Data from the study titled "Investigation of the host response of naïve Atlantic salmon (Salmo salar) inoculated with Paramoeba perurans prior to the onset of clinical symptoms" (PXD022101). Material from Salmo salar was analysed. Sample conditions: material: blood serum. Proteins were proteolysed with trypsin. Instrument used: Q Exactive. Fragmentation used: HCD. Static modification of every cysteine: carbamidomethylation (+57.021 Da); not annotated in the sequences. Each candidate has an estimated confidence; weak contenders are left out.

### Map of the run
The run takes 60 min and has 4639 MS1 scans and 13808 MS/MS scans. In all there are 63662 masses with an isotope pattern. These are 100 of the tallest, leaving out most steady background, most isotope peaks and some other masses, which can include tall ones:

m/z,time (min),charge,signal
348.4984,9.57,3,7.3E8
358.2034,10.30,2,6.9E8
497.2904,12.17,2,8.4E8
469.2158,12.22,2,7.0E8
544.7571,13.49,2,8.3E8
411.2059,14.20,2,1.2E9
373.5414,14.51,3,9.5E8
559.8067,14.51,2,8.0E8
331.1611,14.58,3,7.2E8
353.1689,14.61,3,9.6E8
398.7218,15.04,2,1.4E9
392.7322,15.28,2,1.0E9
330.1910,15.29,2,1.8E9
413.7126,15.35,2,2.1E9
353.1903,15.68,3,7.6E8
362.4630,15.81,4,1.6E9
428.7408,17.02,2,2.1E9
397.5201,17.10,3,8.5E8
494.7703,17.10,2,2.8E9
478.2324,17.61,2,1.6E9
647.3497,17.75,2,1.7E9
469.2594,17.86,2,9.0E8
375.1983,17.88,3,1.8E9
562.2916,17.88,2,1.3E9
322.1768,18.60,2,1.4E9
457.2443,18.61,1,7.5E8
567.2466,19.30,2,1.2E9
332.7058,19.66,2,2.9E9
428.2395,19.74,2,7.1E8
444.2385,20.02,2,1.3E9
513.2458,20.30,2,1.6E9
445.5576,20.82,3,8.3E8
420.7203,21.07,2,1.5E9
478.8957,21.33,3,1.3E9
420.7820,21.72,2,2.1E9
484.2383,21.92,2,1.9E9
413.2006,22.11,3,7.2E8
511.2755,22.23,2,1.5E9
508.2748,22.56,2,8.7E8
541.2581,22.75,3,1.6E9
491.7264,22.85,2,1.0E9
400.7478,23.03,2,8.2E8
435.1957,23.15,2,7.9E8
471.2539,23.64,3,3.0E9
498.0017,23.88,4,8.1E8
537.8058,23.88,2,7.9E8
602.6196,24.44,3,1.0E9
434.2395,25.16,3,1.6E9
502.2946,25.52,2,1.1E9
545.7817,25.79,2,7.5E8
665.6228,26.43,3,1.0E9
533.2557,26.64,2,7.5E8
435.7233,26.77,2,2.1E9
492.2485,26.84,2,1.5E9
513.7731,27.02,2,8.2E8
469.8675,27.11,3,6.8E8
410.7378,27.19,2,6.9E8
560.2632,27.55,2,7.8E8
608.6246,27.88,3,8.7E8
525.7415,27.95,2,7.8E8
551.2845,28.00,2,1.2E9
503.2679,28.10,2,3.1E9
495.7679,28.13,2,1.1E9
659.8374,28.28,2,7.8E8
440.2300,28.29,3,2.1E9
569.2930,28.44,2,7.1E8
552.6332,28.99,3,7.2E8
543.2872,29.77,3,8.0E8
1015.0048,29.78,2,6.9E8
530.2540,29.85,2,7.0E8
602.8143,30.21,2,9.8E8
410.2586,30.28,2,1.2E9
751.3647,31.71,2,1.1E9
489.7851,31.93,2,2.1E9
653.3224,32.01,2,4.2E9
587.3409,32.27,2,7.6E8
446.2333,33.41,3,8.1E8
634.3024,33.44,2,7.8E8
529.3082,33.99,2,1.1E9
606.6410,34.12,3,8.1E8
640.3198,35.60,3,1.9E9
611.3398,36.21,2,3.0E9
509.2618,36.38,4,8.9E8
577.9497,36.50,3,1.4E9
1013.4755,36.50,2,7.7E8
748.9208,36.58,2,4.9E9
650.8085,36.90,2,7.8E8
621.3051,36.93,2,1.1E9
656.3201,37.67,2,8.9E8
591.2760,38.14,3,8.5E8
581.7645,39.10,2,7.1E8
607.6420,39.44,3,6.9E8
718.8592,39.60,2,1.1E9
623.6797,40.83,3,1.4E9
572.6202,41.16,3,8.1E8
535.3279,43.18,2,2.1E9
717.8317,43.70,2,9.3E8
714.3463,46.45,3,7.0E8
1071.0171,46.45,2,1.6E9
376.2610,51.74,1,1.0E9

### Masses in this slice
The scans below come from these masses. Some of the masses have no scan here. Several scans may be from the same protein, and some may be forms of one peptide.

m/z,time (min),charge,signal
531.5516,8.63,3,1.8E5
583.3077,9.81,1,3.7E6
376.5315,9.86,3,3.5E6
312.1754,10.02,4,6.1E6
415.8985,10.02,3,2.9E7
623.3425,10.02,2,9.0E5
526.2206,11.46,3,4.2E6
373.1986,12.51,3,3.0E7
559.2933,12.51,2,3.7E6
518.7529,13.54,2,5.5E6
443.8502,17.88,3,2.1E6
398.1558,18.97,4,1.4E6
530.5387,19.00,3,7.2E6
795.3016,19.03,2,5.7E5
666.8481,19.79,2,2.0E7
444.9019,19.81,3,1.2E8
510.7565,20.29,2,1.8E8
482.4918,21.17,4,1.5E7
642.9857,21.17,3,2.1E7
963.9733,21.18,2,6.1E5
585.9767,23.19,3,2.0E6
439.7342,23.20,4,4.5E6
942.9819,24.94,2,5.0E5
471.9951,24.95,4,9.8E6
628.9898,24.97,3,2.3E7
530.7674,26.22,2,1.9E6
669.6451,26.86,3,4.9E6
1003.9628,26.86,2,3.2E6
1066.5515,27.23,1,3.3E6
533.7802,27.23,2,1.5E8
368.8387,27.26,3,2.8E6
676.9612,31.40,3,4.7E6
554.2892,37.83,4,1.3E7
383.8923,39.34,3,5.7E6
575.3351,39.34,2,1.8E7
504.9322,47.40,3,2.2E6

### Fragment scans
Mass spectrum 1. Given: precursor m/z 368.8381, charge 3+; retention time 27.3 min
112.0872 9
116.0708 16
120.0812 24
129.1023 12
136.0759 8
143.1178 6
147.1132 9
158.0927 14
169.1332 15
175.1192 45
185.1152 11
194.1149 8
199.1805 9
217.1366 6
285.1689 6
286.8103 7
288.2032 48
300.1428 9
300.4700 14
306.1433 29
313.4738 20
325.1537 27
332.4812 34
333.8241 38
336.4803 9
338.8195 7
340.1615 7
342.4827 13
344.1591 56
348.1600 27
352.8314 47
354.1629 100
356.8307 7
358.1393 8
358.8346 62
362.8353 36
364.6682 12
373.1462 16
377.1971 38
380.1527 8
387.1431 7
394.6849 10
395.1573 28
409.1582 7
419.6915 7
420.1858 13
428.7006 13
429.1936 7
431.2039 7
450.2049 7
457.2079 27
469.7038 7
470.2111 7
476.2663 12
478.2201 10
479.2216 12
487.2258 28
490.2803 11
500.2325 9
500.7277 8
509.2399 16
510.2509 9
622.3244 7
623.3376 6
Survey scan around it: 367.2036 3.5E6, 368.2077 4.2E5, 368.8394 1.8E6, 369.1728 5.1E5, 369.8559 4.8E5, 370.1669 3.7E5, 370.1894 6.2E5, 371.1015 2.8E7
Peptide: STQYLGELR + a calcium ion in place of two protons (+37.947 Da) (site open) [good]
Peak identities: immonium R-17 112.0872, immonium Y 136.0759, y1-17 158.0927, y1 175.1192, y2 288.2032, y7(3+) 306.1433, precursor-18(3+) 362.8353, y6(2+) 394.6849, y7-17(2+) 450.2049, y8-18(2+) 500.2325, y8-17(2+) 500.7277, y8(2+) 509.2399

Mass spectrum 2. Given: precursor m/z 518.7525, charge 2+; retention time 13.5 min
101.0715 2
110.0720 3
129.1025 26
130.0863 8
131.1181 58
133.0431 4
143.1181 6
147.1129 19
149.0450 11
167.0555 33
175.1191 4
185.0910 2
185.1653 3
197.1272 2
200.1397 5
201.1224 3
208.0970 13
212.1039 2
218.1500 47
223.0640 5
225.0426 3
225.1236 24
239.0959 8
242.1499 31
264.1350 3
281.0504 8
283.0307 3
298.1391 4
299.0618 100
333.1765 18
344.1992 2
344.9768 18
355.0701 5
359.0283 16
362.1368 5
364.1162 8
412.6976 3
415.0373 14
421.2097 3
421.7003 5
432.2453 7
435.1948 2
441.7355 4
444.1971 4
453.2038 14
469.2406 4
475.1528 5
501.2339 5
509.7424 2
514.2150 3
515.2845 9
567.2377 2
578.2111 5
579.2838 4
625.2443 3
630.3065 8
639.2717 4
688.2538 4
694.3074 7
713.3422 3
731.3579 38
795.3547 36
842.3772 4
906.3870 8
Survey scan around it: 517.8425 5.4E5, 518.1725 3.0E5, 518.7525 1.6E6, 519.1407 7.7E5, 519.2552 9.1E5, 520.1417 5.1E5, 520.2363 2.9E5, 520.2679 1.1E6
Peptide: LQTDM[Oxidation]VDAK [firm]
Peak identities: immonium Q 101.0715, y1-18 129.1025, y1-17 130.0863, y1 147.1129, y2-18 200.1397, y2-17 201.1224, y2 218.1500, b2-17 225.1236, b2 242.1499, y3 333.1765, int DM[Oxidation]V 362.1368, int TDM[Oxidation] 364.1162, y4 432.2453, y8-18(2+) 453.2038, precursor-18(2+) 509.7424, y5-64 515.2845, y5 579.2838, y6-64 630.3065, y6 694.3074, y7-64 731.3579, y7 795.3547, y8-17 906.3870

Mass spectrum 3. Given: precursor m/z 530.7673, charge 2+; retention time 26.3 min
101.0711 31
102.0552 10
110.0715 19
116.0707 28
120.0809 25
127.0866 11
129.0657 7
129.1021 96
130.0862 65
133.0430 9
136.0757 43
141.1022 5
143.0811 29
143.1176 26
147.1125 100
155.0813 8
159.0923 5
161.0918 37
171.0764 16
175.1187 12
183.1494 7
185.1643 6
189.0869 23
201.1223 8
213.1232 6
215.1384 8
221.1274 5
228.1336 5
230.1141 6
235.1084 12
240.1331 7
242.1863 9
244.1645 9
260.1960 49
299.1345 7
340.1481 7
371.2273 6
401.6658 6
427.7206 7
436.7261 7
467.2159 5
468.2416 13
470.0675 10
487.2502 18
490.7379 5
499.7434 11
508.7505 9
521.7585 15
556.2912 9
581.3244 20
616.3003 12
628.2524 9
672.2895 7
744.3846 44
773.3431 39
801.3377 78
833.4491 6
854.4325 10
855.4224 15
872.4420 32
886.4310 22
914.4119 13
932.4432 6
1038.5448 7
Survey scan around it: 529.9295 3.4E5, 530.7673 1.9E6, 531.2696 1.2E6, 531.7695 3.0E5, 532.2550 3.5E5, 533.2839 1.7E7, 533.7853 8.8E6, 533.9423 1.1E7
Peptide: STQYLGELK with a sodium ion in place of a proton (+21.982 Da); the site is not settled [good]
Peak identities: immonium Q 101.0711, y1-18 129.1021, y1-17 130.0862, immonium Y 136.0757, y1 147.1125, a2 161.0918, b2-18 171.0764, b2 189.0869, int TQ 230.1141, y2-18 242.1863, y2 260.1960, b3-18 299.1345, y7-18(2+) 427.7206, y7(2+) 436.7261, y4 468.2416, y8(2+) 487.2502, precursor-18(2+) 521.7585, y5 581.3244, y6 744.3846, a7 773.3431, b7 801.3377, y7-18 854.4325, y7-17 855.4224, y7 872.4420, a8 886.4310, b8 914.4119

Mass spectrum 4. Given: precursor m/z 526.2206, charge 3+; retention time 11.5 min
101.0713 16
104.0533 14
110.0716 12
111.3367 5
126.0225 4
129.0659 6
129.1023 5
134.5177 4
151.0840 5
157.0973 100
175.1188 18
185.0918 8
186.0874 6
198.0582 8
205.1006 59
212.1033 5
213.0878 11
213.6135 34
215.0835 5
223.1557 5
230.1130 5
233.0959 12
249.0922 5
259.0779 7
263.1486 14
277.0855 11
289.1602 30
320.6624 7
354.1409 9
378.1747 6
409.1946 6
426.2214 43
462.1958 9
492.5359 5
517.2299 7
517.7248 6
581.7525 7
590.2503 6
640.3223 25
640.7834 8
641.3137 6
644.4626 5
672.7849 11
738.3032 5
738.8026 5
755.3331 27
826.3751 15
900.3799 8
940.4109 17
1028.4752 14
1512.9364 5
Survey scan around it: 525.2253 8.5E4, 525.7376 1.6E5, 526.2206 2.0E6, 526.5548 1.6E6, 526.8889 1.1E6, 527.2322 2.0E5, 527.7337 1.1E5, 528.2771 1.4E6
Peptide: TMM[Oxidation]EQNADDVHNR [firm]
Peak identities: immonium Q 101.0713, immonium M 104.0533, immonium H 110.0716, y1 175.1188, int NA 186.0874, a2 205.1006, y3(2+) 213.6135, b2-18 215.0835, b2 233.0959, int M[Oxidation]E-28 249.0922, y4(2+) 263.1486, int M[Oxidation]E 277.0855, y2 289.1602, y5(2+) 320.6624, y6(2+) 378.1747, y3-17 409.1946, y3 426.2214, y8-17(2+) 462.1958, y12(3+) 492.5359, y10-18(2+) 590.2503, y5 640.3223, y11-64(2+) 640.7834, y11(2+) 672.7849, y12(2+) 738.3032, y12(2+) 13C 738.8026, y6 755.3331, y7 826.3751, y8 940.4109

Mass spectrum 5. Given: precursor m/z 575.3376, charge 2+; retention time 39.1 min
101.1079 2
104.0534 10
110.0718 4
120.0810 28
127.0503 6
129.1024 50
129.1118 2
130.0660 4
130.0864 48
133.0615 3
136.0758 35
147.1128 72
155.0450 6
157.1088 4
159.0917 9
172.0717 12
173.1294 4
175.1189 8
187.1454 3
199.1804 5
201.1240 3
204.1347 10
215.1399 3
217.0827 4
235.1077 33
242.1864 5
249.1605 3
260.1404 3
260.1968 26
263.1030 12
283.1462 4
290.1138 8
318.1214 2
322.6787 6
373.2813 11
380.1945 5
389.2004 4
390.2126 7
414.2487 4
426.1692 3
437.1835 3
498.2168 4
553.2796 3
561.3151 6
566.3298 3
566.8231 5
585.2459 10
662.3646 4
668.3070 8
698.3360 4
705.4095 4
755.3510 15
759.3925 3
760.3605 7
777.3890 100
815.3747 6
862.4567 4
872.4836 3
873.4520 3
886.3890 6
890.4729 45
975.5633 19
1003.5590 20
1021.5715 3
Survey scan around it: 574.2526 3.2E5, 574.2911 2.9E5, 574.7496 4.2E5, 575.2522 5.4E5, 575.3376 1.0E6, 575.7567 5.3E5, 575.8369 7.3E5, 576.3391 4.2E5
Peptide: RLGSFTDLLK [firm]
Peak identities: immonium K 101.1079, immonium F 120.0810, y1-18 129.1024, a1 129.1118, y1-17 130.0864, y1 147.1128, int TD 217.0827, int SF 235.1077, y2-18 242.1864, y2 260.1968, b6-18(2+) 322.6787, y3 373.2813, b7-18(2+) 380.1945, b7(2+) 389.2004, b4 414.2487, b5 561.3151, precursor-18(2+) 566.3298, precursor-17(2+) 566.8231, b6 662.3646, b7-17 760.3605, b7 777.3890, b8-17 873.4520, b8 890.4729, a9 975.5633, b9 1003.5590
Probably co-isolated: DFMGLSYCR [z=2] - y1 175.1189, b2 263.1030, y3 498.2168, y4 585.2459, y6 755.3510, y7 886.3890

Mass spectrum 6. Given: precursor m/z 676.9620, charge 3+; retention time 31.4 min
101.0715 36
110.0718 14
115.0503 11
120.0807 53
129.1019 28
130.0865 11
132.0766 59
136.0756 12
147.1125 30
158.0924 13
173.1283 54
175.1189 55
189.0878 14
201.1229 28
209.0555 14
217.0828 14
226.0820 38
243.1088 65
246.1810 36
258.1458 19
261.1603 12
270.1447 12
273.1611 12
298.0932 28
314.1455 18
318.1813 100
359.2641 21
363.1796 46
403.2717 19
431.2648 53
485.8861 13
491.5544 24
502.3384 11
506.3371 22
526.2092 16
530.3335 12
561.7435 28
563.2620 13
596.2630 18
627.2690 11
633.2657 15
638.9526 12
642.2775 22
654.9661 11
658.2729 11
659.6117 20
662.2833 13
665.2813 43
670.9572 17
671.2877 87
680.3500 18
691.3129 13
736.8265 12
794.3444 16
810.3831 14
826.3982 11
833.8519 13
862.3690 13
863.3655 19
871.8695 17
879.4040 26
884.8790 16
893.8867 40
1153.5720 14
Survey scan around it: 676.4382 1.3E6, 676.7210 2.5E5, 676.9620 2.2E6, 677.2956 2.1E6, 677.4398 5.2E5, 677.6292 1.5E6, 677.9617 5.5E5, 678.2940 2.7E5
Peptide: NQAQDLSQQVSTQAEGMR with a calcium ion in place of two protons (+37.947 Da) (unlocalised) [tentative]
Peak identities: immonium Q 101.0715, y1-17 158.0924, y1 175.1189, b2-17 226.0820, b2 243.1088, b3 314.1455, y3 363.1796, y5 563.2620, y16(3+) 596.2630, precursor-18(3+) 670.9572, precursor-17(3+) 671.2877, y6 691.3129, y14(2+) 794.3444, y8-17 862.3690, y8 879.4040, y16-18(2+) 884.8790, y16(2+) 893.8867

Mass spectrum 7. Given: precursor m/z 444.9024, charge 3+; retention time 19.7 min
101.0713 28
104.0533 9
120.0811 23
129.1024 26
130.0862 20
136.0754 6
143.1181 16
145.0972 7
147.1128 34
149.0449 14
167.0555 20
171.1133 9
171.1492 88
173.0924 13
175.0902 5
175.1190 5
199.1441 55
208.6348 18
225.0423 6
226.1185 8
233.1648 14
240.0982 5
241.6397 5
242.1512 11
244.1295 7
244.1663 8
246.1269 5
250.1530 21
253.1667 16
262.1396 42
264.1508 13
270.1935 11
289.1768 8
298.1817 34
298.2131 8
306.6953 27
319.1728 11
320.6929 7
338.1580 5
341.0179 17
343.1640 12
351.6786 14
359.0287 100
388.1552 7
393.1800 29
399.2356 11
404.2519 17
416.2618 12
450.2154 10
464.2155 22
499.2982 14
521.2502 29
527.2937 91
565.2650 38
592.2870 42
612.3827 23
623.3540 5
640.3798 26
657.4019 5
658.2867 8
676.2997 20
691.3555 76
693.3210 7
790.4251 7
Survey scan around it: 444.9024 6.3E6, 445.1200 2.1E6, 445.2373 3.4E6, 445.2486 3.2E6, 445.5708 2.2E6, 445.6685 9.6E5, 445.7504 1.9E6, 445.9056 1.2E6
Peptide: IREQLQTAMDK [firm]
Peak identities: immonium Q 101.0713, immonium M 104.0533, y1-18 129.1024, y1-17 130.0862, y1 147.1128, y2-18 244.1295, b2-17 253.1667, y2 262.1396, b4(2+) 264.1508, b2 270.1935, b5(2+) 320.6929, y6-18(2+) 338.1580, y3 393.1800, b3 399.2356, y4 464.2155, a4 499.2982, b4 527.2937, y5 565.2650, a5 612.3827, b5-17 623.3540, b5 640.3798, y6-17 676.2997, y6 693.3210

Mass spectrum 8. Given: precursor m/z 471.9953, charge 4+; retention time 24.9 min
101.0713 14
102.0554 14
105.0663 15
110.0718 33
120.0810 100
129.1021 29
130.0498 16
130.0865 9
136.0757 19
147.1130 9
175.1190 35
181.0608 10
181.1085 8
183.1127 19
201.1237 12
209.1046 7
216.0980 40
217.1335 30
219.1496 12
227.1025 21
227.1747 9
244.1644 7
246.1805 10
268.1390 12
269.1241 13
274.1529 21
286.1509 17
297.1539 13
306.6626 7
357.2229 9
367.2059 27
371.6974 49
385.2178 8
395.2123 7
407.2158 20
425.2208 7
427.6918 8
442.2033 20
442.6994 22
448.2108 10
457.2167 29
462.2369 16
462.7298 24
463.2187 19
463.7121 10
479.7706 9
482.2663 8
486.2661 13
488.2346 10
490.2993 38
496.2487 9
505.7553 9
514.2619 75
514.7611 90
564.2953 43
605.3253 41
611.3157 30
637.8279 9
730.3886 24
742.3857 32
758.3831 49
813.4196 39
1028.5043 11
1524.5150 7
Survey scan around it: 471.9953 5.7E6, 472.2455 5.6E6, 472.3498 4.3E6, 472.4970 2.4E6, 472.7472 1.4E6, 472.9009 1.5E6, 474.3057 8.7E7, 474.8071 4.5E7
Peptide: ERVEPFVSQAHDTTIR [firm]
Peak identities: immonium Q 101.0713, a1 102.0554, immonium H 110.0718, immonium F 120.0810, y1 175.1190, int AH-28 181.1085, int AH 209.1046, int SQ 216.0980, int EP 227.1025, b2-18 268.1390, b2-17 269.1241, b2 286.1509, b5-18(2+) 297.1539, a3 357.2229, b3-18 367.2059, y6(2+) 371.6974, b3 385.2178, y7(2+) 407.2158, y8-18(2+) 462.2369, y8-17(2+) 462.7298, a4 486.2661, y4 490.2993, b4-18 496.2487, y9-18(2+) 505.7553, b4 514.2619, y9(2+) 514.7611, y10(2+) 564.2953, y5 605.3253, b5 611.3157, y11(2+) 637.8279, a6 730.3886, y6 742.3857, b6 758.3831, y7 813.4196, y9 1028.5043

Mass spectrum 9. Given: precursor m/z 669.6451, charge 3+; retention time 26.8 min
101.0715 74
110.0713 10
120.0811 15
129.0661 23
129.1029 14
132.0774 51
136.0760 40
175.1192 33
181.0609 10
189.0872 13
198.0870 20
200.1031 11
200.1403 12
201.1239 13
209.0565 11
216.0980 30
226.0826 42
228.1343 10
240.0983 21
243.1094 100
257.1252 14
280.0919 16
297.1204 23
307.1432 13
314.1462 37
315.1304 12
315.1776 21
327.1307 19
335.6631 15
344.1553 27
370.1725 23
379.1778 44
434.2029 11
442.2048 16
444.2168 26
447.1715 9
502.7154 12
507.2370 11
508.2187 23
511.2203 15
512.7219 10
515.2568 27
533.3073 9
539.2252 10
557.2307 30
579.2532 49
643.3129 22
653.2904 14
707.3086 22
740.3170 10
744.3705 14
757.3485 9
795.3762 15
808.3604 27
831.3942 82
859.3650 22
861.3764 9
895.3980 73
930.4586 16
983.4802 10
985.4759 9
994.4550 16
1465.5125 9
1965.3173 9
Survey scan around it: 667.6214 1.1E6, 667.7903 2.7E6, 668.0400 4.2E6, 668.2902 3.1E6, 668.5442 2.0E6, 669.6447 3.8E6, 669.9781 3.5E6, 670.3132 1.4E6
Peptide: NQAQDLSQQVSTQAEGM[Oxidation]R [firm]
Peak identities: immonium Q 101.0715, y1 175.1192, b2-17 226.0826, b2 243.1094, b3-17 297.1204, b3 314.1462, int AQD 315.1304, y3-64 315.1776, int SQQ 344.1553, y3 379.1778, b4 442.2048, y4 508.2187, y5-64 515.2568, b5-18 539.2252, b5 557.2307, y5 579.2532, y6-64 643.3129, b6-17 653.2904, y6 707.3086, b7-17 740.3170, b7 757.3485, y7 808.3604, y8-64 831.3942, y8 895.3980, y9-64 930.4586, y9 994.4550

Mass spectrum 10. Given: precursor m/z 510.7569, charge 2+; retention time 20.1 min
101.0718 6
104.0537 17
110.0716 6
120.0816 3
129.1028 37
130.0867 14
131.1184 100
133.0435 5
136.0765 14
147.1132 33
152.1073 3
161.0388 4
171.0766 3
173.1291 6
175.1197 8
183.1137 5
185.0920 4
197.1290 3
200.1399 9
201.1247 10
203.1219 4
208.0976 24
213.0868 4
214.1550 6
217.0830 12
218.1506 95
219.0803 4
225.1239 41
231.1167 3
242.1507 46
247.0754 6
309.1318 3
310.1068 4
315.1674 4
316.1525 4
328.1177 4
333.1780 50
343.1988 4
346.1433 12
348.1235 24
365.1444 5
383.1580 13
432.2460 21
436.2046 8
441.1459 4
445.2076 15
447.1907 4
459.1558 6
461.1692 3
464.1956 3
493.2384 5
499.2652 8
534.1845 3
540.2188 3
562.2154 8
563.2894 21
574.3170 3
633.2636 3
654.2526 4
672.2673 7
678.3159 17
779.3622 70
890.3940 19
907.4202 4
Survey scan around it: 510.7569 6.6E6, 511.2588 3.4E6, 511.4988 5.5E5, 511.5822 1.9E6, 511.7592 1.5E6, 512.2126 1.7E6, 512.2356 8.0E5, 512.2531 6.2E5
Relative to scan 2, this peptide measures about 15.99 Da lighter. The peaks in common include that scan's b2, y1, y2, y3 and y4. Shifted by that mass: scan 2's y5 to 563.2894, y6 to 678.3159, y7 to 779.3622.
Peptide: LQTDMVDAK [firm]
Peak identities: immonium Q 101.0718, immonium M 104.0537, y1-18 129.1028, y1-17 130.0867, y1 147.1132, y2-18 200.1399, y2-17 201.1247, int MV-28 203.1219, a2 214.1550, int TD 217.0830, y2 218.1506, int DM-28 219.0803, b2-17 225.1239, int MV 231.1167, b2 242.1507, int DM 247.0754, y3-18 315.1674, y3-17 316.1525, y3 333.1780, b3 343.1988, int DMV 346.1433, int TDM 348.1235, y4 432.2460, y8-18(2+) 445.2076, int TDMV 447.1907, int DMVD 461.1692, y5 563.2894, y6 678.3159, y7 779.3622, y8-17 890.3940, y8 907.4202

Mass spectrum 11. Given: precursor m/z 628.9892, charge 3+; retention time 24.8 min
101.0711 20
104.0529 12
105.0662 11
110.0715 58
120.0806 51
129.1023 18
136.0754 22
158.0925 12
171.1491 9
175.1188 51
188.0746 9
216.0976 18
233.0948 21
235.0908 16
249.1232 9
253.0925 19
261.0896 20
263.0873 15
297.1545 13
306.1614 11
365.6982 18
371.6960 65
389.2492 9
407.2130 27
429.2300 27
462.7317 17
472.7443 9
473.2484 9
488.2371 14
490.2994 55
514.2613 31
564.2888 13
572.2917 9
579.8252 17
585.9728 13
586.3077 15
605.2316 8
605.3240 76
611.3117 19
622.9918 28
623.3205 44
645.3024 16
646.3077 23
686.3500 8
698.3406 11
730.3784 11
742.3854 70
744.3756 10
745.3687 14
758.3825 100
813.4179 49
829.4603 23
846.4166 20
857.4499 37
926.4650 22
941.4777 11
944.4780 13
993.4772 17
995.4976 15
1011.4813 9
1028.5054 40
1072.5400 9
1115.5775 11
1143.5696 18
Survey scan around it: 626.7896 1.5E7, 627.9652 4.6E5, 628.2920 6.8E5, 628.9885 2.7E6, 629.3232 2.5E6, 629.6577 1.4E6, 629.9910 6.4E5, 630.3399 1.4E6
The same neutral mass as scan 8, in a different charge state and at about the same time. The peaks in common include scan 8's y4, y5, y6, y6(2+), y7, y7(2+), y9 and y10(2+).
Peptide: ERVEPFVSQAHDTTIR [firm]
Peak identities: immonium Q 101.0711, immonium H 110.0715, immonium F 120.0806, y1-17 158.0925, y1 175.1188, int SQ 216.0976, b4-17(2+) 249.1232, int HD 253.0925, b5-18(2+) 297.1545, b5(2+) 306.1614, y6(2+) 371.6960, y3 389.2492, y7(2+) 407.2130, b7(2+) 429.2300, y8-17(2+) 462.7317, b8(2+) 472.7443, b8(2+) 13C 473.2484, y4 490.2994, b4 514.2613, y10(2+) 564.2888, b10(2+) 572.2917, y15(3+) 585.9728, y15(3+) 13C 586.3077, y5 605.3240, b5 611.3117, precursor-18(3+) 622.9918, precursor-17(3+) 623.3205, y12(2+) 686.3500, b12(2+) 698.3406, y6 742.3854, b6 758.3825, y7 813.4179, a7 829.4603, b7 857.4499, b8-18 926.4650, y8 941.4777, b8 944.4780, y9-17 1011.4813, y9 1028.5054, b9 1072.5400, a10 1115.5775, b10 1143.5696

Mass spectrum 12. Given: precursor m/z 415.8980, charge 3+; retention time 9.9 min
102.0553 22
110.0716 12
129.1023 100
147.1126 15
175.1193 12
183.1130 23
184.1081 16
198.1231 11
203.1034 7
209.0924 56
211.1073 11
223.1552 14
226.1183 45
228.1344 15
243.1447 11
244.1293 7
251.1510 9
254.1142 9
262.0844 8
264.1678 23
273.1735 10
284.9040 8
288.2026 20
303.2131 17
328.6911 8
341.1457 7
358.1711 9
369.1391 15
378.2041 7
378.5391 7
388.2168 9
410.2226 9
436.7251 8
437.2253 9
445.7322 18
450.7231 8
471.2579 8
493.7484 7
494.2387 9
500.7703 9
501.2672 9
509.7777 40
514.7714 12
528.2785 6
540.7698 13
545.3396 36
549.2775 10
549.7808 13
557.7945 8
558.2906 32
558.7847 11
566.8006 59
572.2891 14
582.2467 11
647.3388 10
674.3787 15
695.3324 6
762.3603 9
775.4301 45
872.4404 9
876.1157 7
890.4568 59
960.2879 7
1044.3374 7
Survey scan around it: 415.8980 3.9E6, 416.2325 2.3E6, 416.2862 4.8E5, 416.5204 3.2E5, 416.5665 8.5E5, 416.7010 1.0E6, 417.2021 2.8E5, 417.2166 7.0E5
Peptide: LNKDTEEIRK [firm]
Peak identities: immonium E 102.0553, y1-18 129.1023, y1 147.1126, b2-17 211.1073, b2 228.1344, int NK 243.1447, int KD 244.1293, y4-18(2+) 264.1678, y4(2+) 273.1735, y2 303.2131, y5-18(2+) 328.6911, int NKD 358.1711, y9(3+) 378.2041, y9(3+) 13C 378.5391, y6(2+) 388.2168, precursor-17(3+) 410.2226, y7-18(2+) 436.7251, y7(2+) 445.7322, b4 471.2579, y8-18(2+) 500.7703, y8-17(2+) 501.2672, y8(2+) 509.7777, int EEIR 528.2785, y4 545.3396, y9-18(2+) 557.7945, y9-17(2+) 558.2906, y9(2+) 566.8006, y5 674.3787, y6 775.4301, y7-18 872.4404, y7 890.4568

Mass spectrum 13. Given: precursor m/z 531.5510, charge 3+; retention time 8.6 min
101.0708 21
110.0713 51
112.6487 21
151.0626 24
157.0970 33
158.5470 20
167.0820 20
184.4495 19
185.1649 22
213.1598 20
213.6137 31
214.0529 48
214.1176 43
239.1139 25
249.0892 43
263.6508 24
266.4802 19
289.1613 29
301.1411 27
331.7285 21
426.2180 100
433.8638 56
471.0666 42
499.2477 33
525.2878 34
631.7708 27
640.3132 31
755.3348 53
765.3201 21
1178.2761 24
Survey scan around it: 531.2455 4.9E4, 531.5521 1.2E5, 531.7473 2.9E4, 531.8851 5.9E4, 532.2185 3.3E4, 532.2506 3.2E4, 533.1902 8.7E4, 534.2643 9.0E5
Compared with scan 4, the neutral mass is about 15.99 Da heavier. Recurring here: that scan's y2, y3, y3(2+), y5 and y6. Moved by the same mass: that scan's b2 to 249.0892.
Peptide: TM[Oxidation]M[Oxidation]EQNADDVHNR [firm]
Peak identities: immonium Q 101.0708, immonium H 110.0713, y3(2+) 213.6137, b2 249.0892, y2 289.1613, y3 426.2180, y4 525.2878, y5 640.3132, y6 755.3348

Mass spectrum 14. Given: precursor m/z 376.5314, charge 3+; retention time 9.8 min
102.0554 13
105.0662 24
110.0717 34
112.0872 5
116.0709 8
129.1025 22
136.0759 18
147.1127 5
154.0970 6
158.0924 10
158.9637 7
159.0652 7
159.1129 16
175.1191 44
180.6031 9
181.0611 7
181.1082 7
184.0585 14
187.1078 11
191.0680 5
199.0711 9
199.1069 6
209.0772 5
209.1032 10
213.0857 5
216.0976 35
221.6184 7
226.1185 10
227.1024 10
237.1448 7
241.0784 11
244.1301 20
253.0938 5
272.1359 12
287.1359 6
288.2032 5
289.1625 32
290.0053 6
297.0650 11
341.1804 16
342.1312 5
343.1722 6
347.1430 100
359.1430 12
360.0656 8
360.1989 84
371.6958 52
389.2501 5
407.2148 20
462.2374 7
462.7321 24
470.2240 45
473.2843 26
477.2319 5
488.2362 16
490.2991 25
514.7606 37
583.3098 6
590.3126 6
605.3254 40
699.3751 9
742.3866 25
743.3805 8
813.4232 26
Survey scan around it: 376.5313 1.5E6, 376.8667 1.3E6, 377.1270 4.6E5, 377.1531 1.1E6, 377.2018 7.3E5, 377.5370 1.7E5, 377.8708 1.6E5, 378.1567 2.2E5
Against scan 11, the neutral mass is about 757.37 Da lighter. Shared peaks include that scan's y1, y3, y4, y5, y6, y6(2+), y7 and y7(2+). Moved by the same mass: scan 11's b8 to 187.1078 (b2 here).
Peptide: VSQAHDTTIR [firm]
Peak identities: immonium H 110.0717, immonium R-17 112.0872, y1-17 158.0924, a2 159.1129, y1 175.1191, b2 187.1078, int SQA 287.1359, y2 288.2032, y6(2+) 371.6958, y3 389.2501, y7(2+) 407.2148, y8-18(2+) 462.2374, y8-17(2+) 462.7321, y4 490.2991, y9(2+) 514.7606, y5 605.3254, y6 742.3866, y7 813.4232

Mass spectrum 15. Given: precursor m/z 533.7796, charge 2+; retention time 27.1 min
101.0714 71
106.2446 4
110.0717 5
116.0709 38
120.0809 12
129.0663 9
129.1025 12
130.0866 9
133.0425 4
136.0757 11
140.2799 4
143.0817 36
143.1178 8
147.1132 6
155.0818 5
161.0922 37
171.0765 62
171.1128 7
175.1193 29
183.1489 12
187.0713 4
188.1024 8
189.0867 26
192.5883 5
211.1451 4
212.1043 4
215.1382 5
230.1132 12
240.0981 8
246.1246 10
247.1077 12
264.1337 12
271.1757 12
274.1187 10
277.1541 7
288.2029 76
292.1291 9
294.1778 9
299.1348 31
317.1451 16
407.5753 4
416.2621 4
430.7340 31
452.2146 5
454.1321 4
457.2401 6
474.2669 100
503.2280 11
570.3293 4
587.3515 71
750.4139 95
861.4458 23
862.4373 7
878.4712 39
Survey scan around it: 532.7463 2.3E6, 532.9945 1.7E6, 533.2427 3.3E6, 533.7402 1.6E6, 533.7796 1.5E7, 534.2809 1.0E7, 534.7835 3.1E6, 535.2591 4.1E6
Peptide: STQYLGELR [firm]
Peak identities: immonium Q 101.0714, immonium Y 136.0757, int LG-28 143.1178, a2 161.0922, b2-18 171.0765, int LG 171.1128, y1 175.1193, int GE 187.0713, b2 189.0867, int TQ-18 212.1043, int TQ 230.1132, int QY-28 264.1337, y2-17 271.1757, int YL 277.1541, y2 288.2029, int QY 292.1291, y5(2+) 294.1778, b3-18 299.1348, b3 317.1451, y7-18(2+) 430.7340, y4-17 457.2401, y4 474.2669, y5-17 570.3293, y5 587.3515, y6 750.4139, y7-17 861.4458, y7 878.4712

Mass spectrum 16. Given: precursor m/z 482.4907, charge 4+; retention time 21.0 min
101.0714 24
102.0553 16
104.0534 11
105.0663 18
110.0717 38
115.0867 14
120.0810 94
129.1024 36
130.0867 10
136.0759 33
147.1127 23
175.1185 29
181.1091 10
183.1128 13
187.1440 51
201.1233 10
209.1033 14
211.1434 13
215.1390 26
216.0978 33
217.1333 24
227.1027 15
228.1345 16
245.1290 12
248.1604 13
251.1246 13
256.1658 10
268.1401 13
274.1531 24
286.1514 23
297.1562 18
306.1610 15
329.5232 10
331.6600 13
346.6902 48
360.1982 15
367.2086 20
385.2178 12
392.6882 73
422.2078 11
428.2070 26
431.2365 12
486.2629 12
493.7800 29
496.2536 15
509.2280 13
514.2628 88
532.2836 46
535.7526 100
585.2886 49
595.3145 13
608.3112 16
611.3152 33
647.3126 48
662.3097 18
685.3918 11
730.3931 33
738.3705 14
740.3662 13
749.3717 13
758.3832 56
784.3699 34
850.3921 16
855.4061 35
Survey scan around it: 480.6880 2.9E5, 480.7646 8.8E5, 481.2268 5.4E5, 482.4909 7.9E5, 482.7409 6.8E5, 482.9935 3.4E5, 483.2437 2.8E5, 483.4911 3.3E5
Peptide: ERVEPFVSQAHDTAGQR [firm]
Peak identities: immonium Q 101.0714, a1 102.0553, immonium H 110.0717, immonium F 120.0810, y1 175.1185, int AH-28 181.1091, int AH 209.1033, int SQ 216.0978, int PF-28 217.1333, int EP 227.1027, int PF 245.1290, b2-18 268.1401, b2 286.1514, b5-18(2+) 297.1562, b5(2+) 306.1610, y3 360.1982, b3-18 367.2086, b3 385.2178, y7(2+) 392.6882, y8(2+) 428.2070, y4 431.2365, b4-18 496.2536, b4 514.2628, y5 532.2836, y10(2+) 535.7526, y11(2+) 585.2886, b5 611.3152, y6 647.3126, a6 730.3931, b6-18 740.3662, b6 758.3832, y7 784.3699, y8 855.4061

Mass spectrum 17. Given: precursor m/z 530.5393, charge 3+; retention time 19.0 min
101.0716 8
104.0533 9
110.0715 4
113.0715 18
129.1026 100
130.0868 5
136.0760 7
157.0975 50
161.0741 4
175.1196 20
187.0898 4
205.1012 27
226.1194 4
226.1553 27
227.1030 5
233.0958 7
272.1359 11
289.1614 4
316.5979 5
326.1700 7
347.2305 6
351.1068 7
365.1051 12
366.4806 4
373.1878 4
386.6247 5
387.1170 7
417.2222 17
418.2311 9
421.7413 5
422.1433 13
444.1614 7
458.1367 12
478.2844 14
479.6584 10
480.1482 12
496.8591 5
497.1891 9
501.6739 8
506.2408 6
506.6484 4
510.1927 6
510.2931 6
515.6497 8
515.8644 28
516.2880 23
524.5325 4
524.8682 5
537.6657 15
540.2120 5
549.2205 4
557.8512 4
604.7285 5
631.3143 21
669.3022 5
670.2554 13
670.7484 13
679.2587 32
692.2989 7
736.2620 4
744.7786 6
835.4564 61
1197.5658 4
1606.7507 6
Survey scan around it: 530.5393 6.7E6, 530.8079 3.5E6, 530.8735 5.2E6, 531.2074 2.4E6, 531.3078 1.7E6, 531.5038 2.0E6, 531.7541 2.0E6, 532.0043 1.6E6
Peptide: TMMEQNADDVQNR plus a calcium ion in place of two protons (+37.947 Da), site not determined [good]
Peak identities: immonium Q 101.0716, immonium M 104.0533, y1 175.1196, a2 205.1012, b2 233.0958, y2-17 272.1359, y2 289.1614, y3 417.2222, y4 516.2880, precursor-18(3+) 524.5325, precursor-18(3+) 13C 524.8682, y9-18(2+) 540.2120, y9(2+) 549.2205, y10-18(2+) 604.7285, y5 631.3143, y11-18(2+) 670.2554, y11-17(2+) 670.7484, y11(2+) 679.2587, y12-17(2+) 736.2620, y12(2+) 744.7786

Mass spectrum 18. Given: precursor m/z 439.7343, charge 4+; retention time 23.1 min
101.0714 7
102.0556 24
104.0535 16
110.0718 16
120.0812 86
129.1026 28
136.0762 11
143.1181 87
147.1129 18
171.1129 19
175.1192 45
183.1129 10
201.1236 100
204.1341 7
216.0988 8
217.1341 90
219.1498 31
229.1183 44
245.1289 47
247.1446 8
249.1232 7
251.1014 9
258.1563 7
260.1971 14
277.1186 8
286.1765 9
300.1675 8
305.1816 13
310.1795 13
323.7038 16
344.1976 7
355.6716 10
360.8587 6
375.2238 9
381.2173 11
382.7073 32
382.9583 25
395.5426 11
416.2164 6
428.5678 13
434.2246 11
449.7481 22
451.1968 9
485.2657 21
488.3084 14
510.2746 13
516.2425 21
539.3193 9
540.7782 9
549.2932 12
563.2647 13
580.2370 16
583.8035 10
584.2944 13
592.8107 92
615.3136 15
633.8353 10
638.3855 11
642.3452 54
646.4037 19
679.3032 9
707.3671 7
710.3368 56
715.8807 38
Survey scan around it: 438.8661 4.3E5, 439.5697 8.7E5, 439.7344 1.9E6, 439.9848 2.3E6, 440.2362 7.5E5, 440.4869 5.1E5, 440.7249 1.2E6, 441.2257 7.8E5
Peptide: VEPFVSQAHDTTIRR [firm]
Peak identities: immonium Q 101.0714, immonium E 102.0556, immonium H 110.0718, immonium F 120.0812, y1 175.1192, a2 201.1236, int SQ 216.0988, int PF-28 217.1341, int FV-28 219.1498, b2 229.1183, int PF 245.1289, int FV 247.1446, y7(3+) 300.1675, y5(2+) 323.7038, int PFV 344.1976, y6(2+) 381.2173, y13(4+) 382.7073, y13(4+) 13C 382.9583, y10(3+) 395.5426, y11(3+) 428.5678, y7(2+) 449.7481, y8(2+) 485.2657, y9-17(2+) 540.7782, y9(2+) 549.2932, y10-18(2+) 583.8035, y10-17(2+) 584.2944, y10(2+) 592.8107, y11-17(2+) 633.8353, y11(2+) 642.3452, y5 646.4037, y12-17(2+) 707.3671, y12(2+) 715.8807

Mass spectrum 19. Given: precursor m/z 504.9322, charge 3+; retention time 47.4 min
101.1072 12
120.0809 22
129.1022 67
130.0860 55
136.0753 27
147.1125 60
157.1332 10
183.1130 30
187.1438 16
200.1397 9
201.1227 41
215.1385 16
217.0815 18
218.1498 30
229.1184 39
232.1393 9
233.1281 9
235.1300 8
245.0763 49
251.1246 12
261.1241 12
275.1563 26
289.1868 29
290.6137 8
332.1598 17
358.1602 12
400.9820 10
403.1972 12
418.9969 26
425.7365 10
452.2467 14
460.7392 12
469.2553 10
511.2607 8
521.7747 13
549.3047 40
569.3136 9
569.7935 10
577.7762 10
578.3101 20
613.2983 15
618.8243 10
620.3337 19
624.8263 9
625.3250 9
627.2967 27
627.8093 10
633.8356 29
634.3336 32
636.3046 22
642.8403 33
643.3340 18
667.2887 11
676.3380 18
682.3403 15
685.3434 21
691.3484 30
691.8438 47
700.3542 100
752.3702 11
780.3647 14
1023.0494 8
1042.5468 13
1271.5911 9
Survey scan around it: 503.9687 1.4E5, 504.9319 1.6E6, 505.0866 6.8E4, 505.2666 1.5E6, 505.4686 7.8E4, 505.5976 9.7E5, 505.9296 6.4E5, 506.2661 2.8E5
Peptide: no reliable match

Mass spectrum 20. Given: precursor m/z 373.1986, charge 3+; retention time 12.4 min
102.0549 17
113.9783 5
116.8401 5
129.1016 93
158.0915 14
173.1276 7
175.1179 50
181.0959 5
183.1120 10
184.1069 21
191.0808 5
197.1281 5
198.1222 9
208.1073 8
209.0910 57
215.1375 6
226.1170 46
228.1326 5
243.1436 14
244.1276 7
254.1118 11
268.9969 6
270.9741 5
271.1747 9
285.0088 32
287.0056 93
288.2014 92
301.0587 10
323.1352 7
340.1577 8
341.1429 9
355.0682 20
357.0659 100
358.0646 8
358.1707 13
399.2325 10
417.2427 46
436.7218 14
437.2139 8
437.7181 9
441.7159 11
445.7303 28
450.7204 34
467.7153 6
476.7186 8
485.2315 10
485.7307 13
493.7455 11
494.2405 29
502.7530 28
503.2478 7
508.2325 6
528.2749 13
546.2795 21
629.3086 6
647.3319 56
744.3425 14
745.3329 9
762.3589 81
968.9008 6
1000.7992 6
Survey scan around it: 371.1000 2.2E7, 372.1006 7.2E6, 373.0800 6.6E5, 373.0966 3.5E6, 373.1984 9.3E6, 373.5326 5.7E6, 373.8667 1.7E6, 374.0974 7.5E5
Relative to scan 12, this peptide measures about 128.10 Da lighter. The peaks in common include scan 12's b2. Shifted by that mass: that scan's y2 to 175.1179 (y1 here), y4 to 417.2427 (y3 here), y5 to 546.2795 (y4 here), y6 to 647.3319 (y5 here), y7 to 762.3589 (y6 here).
Peptide: LNKDTEEIR [firm]
Peak identities: immonium E 102.0549, y1-17 158.0915, y1 175.1179, b2 228.1326, int NK 243.1436, int KD 244.1276, y2-17 271.1747, y2 288.2014, int NKD 358.1707, y3-18 399.2325, y3 417.2427, y7-18(2+) 436.7218, y7-17(2+) 437.2139, y7(2+) 445.7303, y8-18(2+) 493.7455, y8-17(2+) 494.2405, y8(2+) 502.7530, y4-18 528.2749, y4 546.2795, y5 647.3319, y6-18 744.3425, y6-17 745.3329, y6 762.3589

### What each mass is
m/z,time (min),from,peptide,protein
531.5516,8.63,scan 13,TM[Oxidation]M[Oxidation]EQNADDVHNR,a variant or close relative of apoeb
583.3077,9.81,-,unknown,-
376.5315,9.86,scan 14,VSQAHDTTIR,apoeb
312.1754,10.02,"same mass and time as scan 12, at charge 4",LNKDTEEIRK,a variant or close relative of apoeb
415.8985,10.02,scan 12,LNKDTEEIRK,a variant or close relative of apoeb
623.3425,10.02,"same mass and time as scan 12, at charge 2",LNKDTEEIRK,a variant or close relative of apoeb
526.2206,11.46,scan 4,TMM[Oxidation]EQNADDVHNR,a variant or close relative of apoeb
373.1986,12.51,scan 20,LNKDTEEIR,apoeb
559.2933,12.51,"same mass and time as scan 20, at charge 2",LNKDTEEIR,apoeb
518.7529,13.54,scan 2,LQTDM[Oxidation]VDAK,apoeb
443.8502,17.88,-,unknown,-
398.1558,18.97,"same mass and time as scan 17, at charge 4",TMMEQNADDVQNR + a calcium ion in place of two protons (+37.947 Da) (site open),apoeb
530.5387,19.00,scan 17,TMMEQNADDVQNR + a calcium ion in place of two protons (+37.947 Da) (site open),apoeb
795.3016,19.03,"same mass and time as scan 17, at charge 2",TMMEQNADDVQNR with a calcium ion in place of two protons (+37.947 Da) (unlocalised),apoeb
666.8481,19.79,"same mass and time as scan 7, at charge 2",IREQLQTAMDK,apoeb
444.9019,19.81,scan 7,IREQLQTAMDK,apoeb
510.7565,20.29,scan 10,LQTDMVDAK,apoeb
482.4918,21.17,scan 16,ERVEPFVSQAHDTAGQR,a variant or close relative of apoeb
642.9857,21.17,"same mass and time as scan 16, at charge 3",ERVEPFVSQAHDTAGQR,a variant or close relative of apoeb
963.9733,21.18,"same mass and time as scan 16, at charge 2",ERVEPFVSQAHDTAGQR,a variant or close relative of apoeb
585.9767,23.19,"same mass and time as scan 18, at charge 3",VEPFVSQAHDTTIRR,apoeb
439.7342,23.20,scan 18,VEPFVSQAHDTTIRR,apoeb
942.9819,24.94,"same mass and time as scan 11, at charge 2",ERVEPFVSQAHDTTIR,apoeb
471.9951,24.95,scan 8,ERVEPFVSQAHDTTIR,apoeb
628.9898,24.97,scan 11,ERVEPFVSQAHDTTIR,apoeb
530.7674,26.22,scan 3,"STQYLGELK plus a sodium ion in place of a proton (+21.982 Da), site not determined",a variant or close relative of apoeb
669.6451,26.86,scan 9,NQAQDLSQQVSTQAEGM[Oxidation]R,apoeb
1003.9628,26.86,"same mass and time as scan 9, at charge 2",NQAQDLSQQVSTQAEGM[Oxidation]R,apoeb
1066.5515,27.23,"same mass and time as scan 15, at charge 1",STQYLGELR,apoeb
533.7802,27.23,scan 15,STQYLGELR,apoeb
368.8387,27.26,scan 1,"STQYLGELR and a calcium ion in place of two protons (+37.947 Da), position not fixed by the fragments",apoeb
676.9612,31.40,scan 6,"NQAQDLSQQVSTQAEGMR, carrying a calcium ion in place of two protons (+37.947 Da) at an undetermined site (only a guess)","apoeb, if the peptide is right"
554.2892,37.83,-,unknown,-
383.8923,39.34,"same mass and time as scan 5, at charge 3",RLGSFTDLLK,apoeb
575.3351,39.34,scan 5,RLGSFTDLLK,apoeb
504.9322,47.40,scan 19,unknown,-

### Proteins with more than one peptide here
- Scans 1, 2, 3, 4, 5, 7, 8, 9, 10, 11, 12, 13, 14, 15, 16, 17, 18 and 20: 14 peptides of Apolipoprotein Eb (apoeb, A0A1S3N6Y0) or of its close relatives. Scan 6 may belong here too.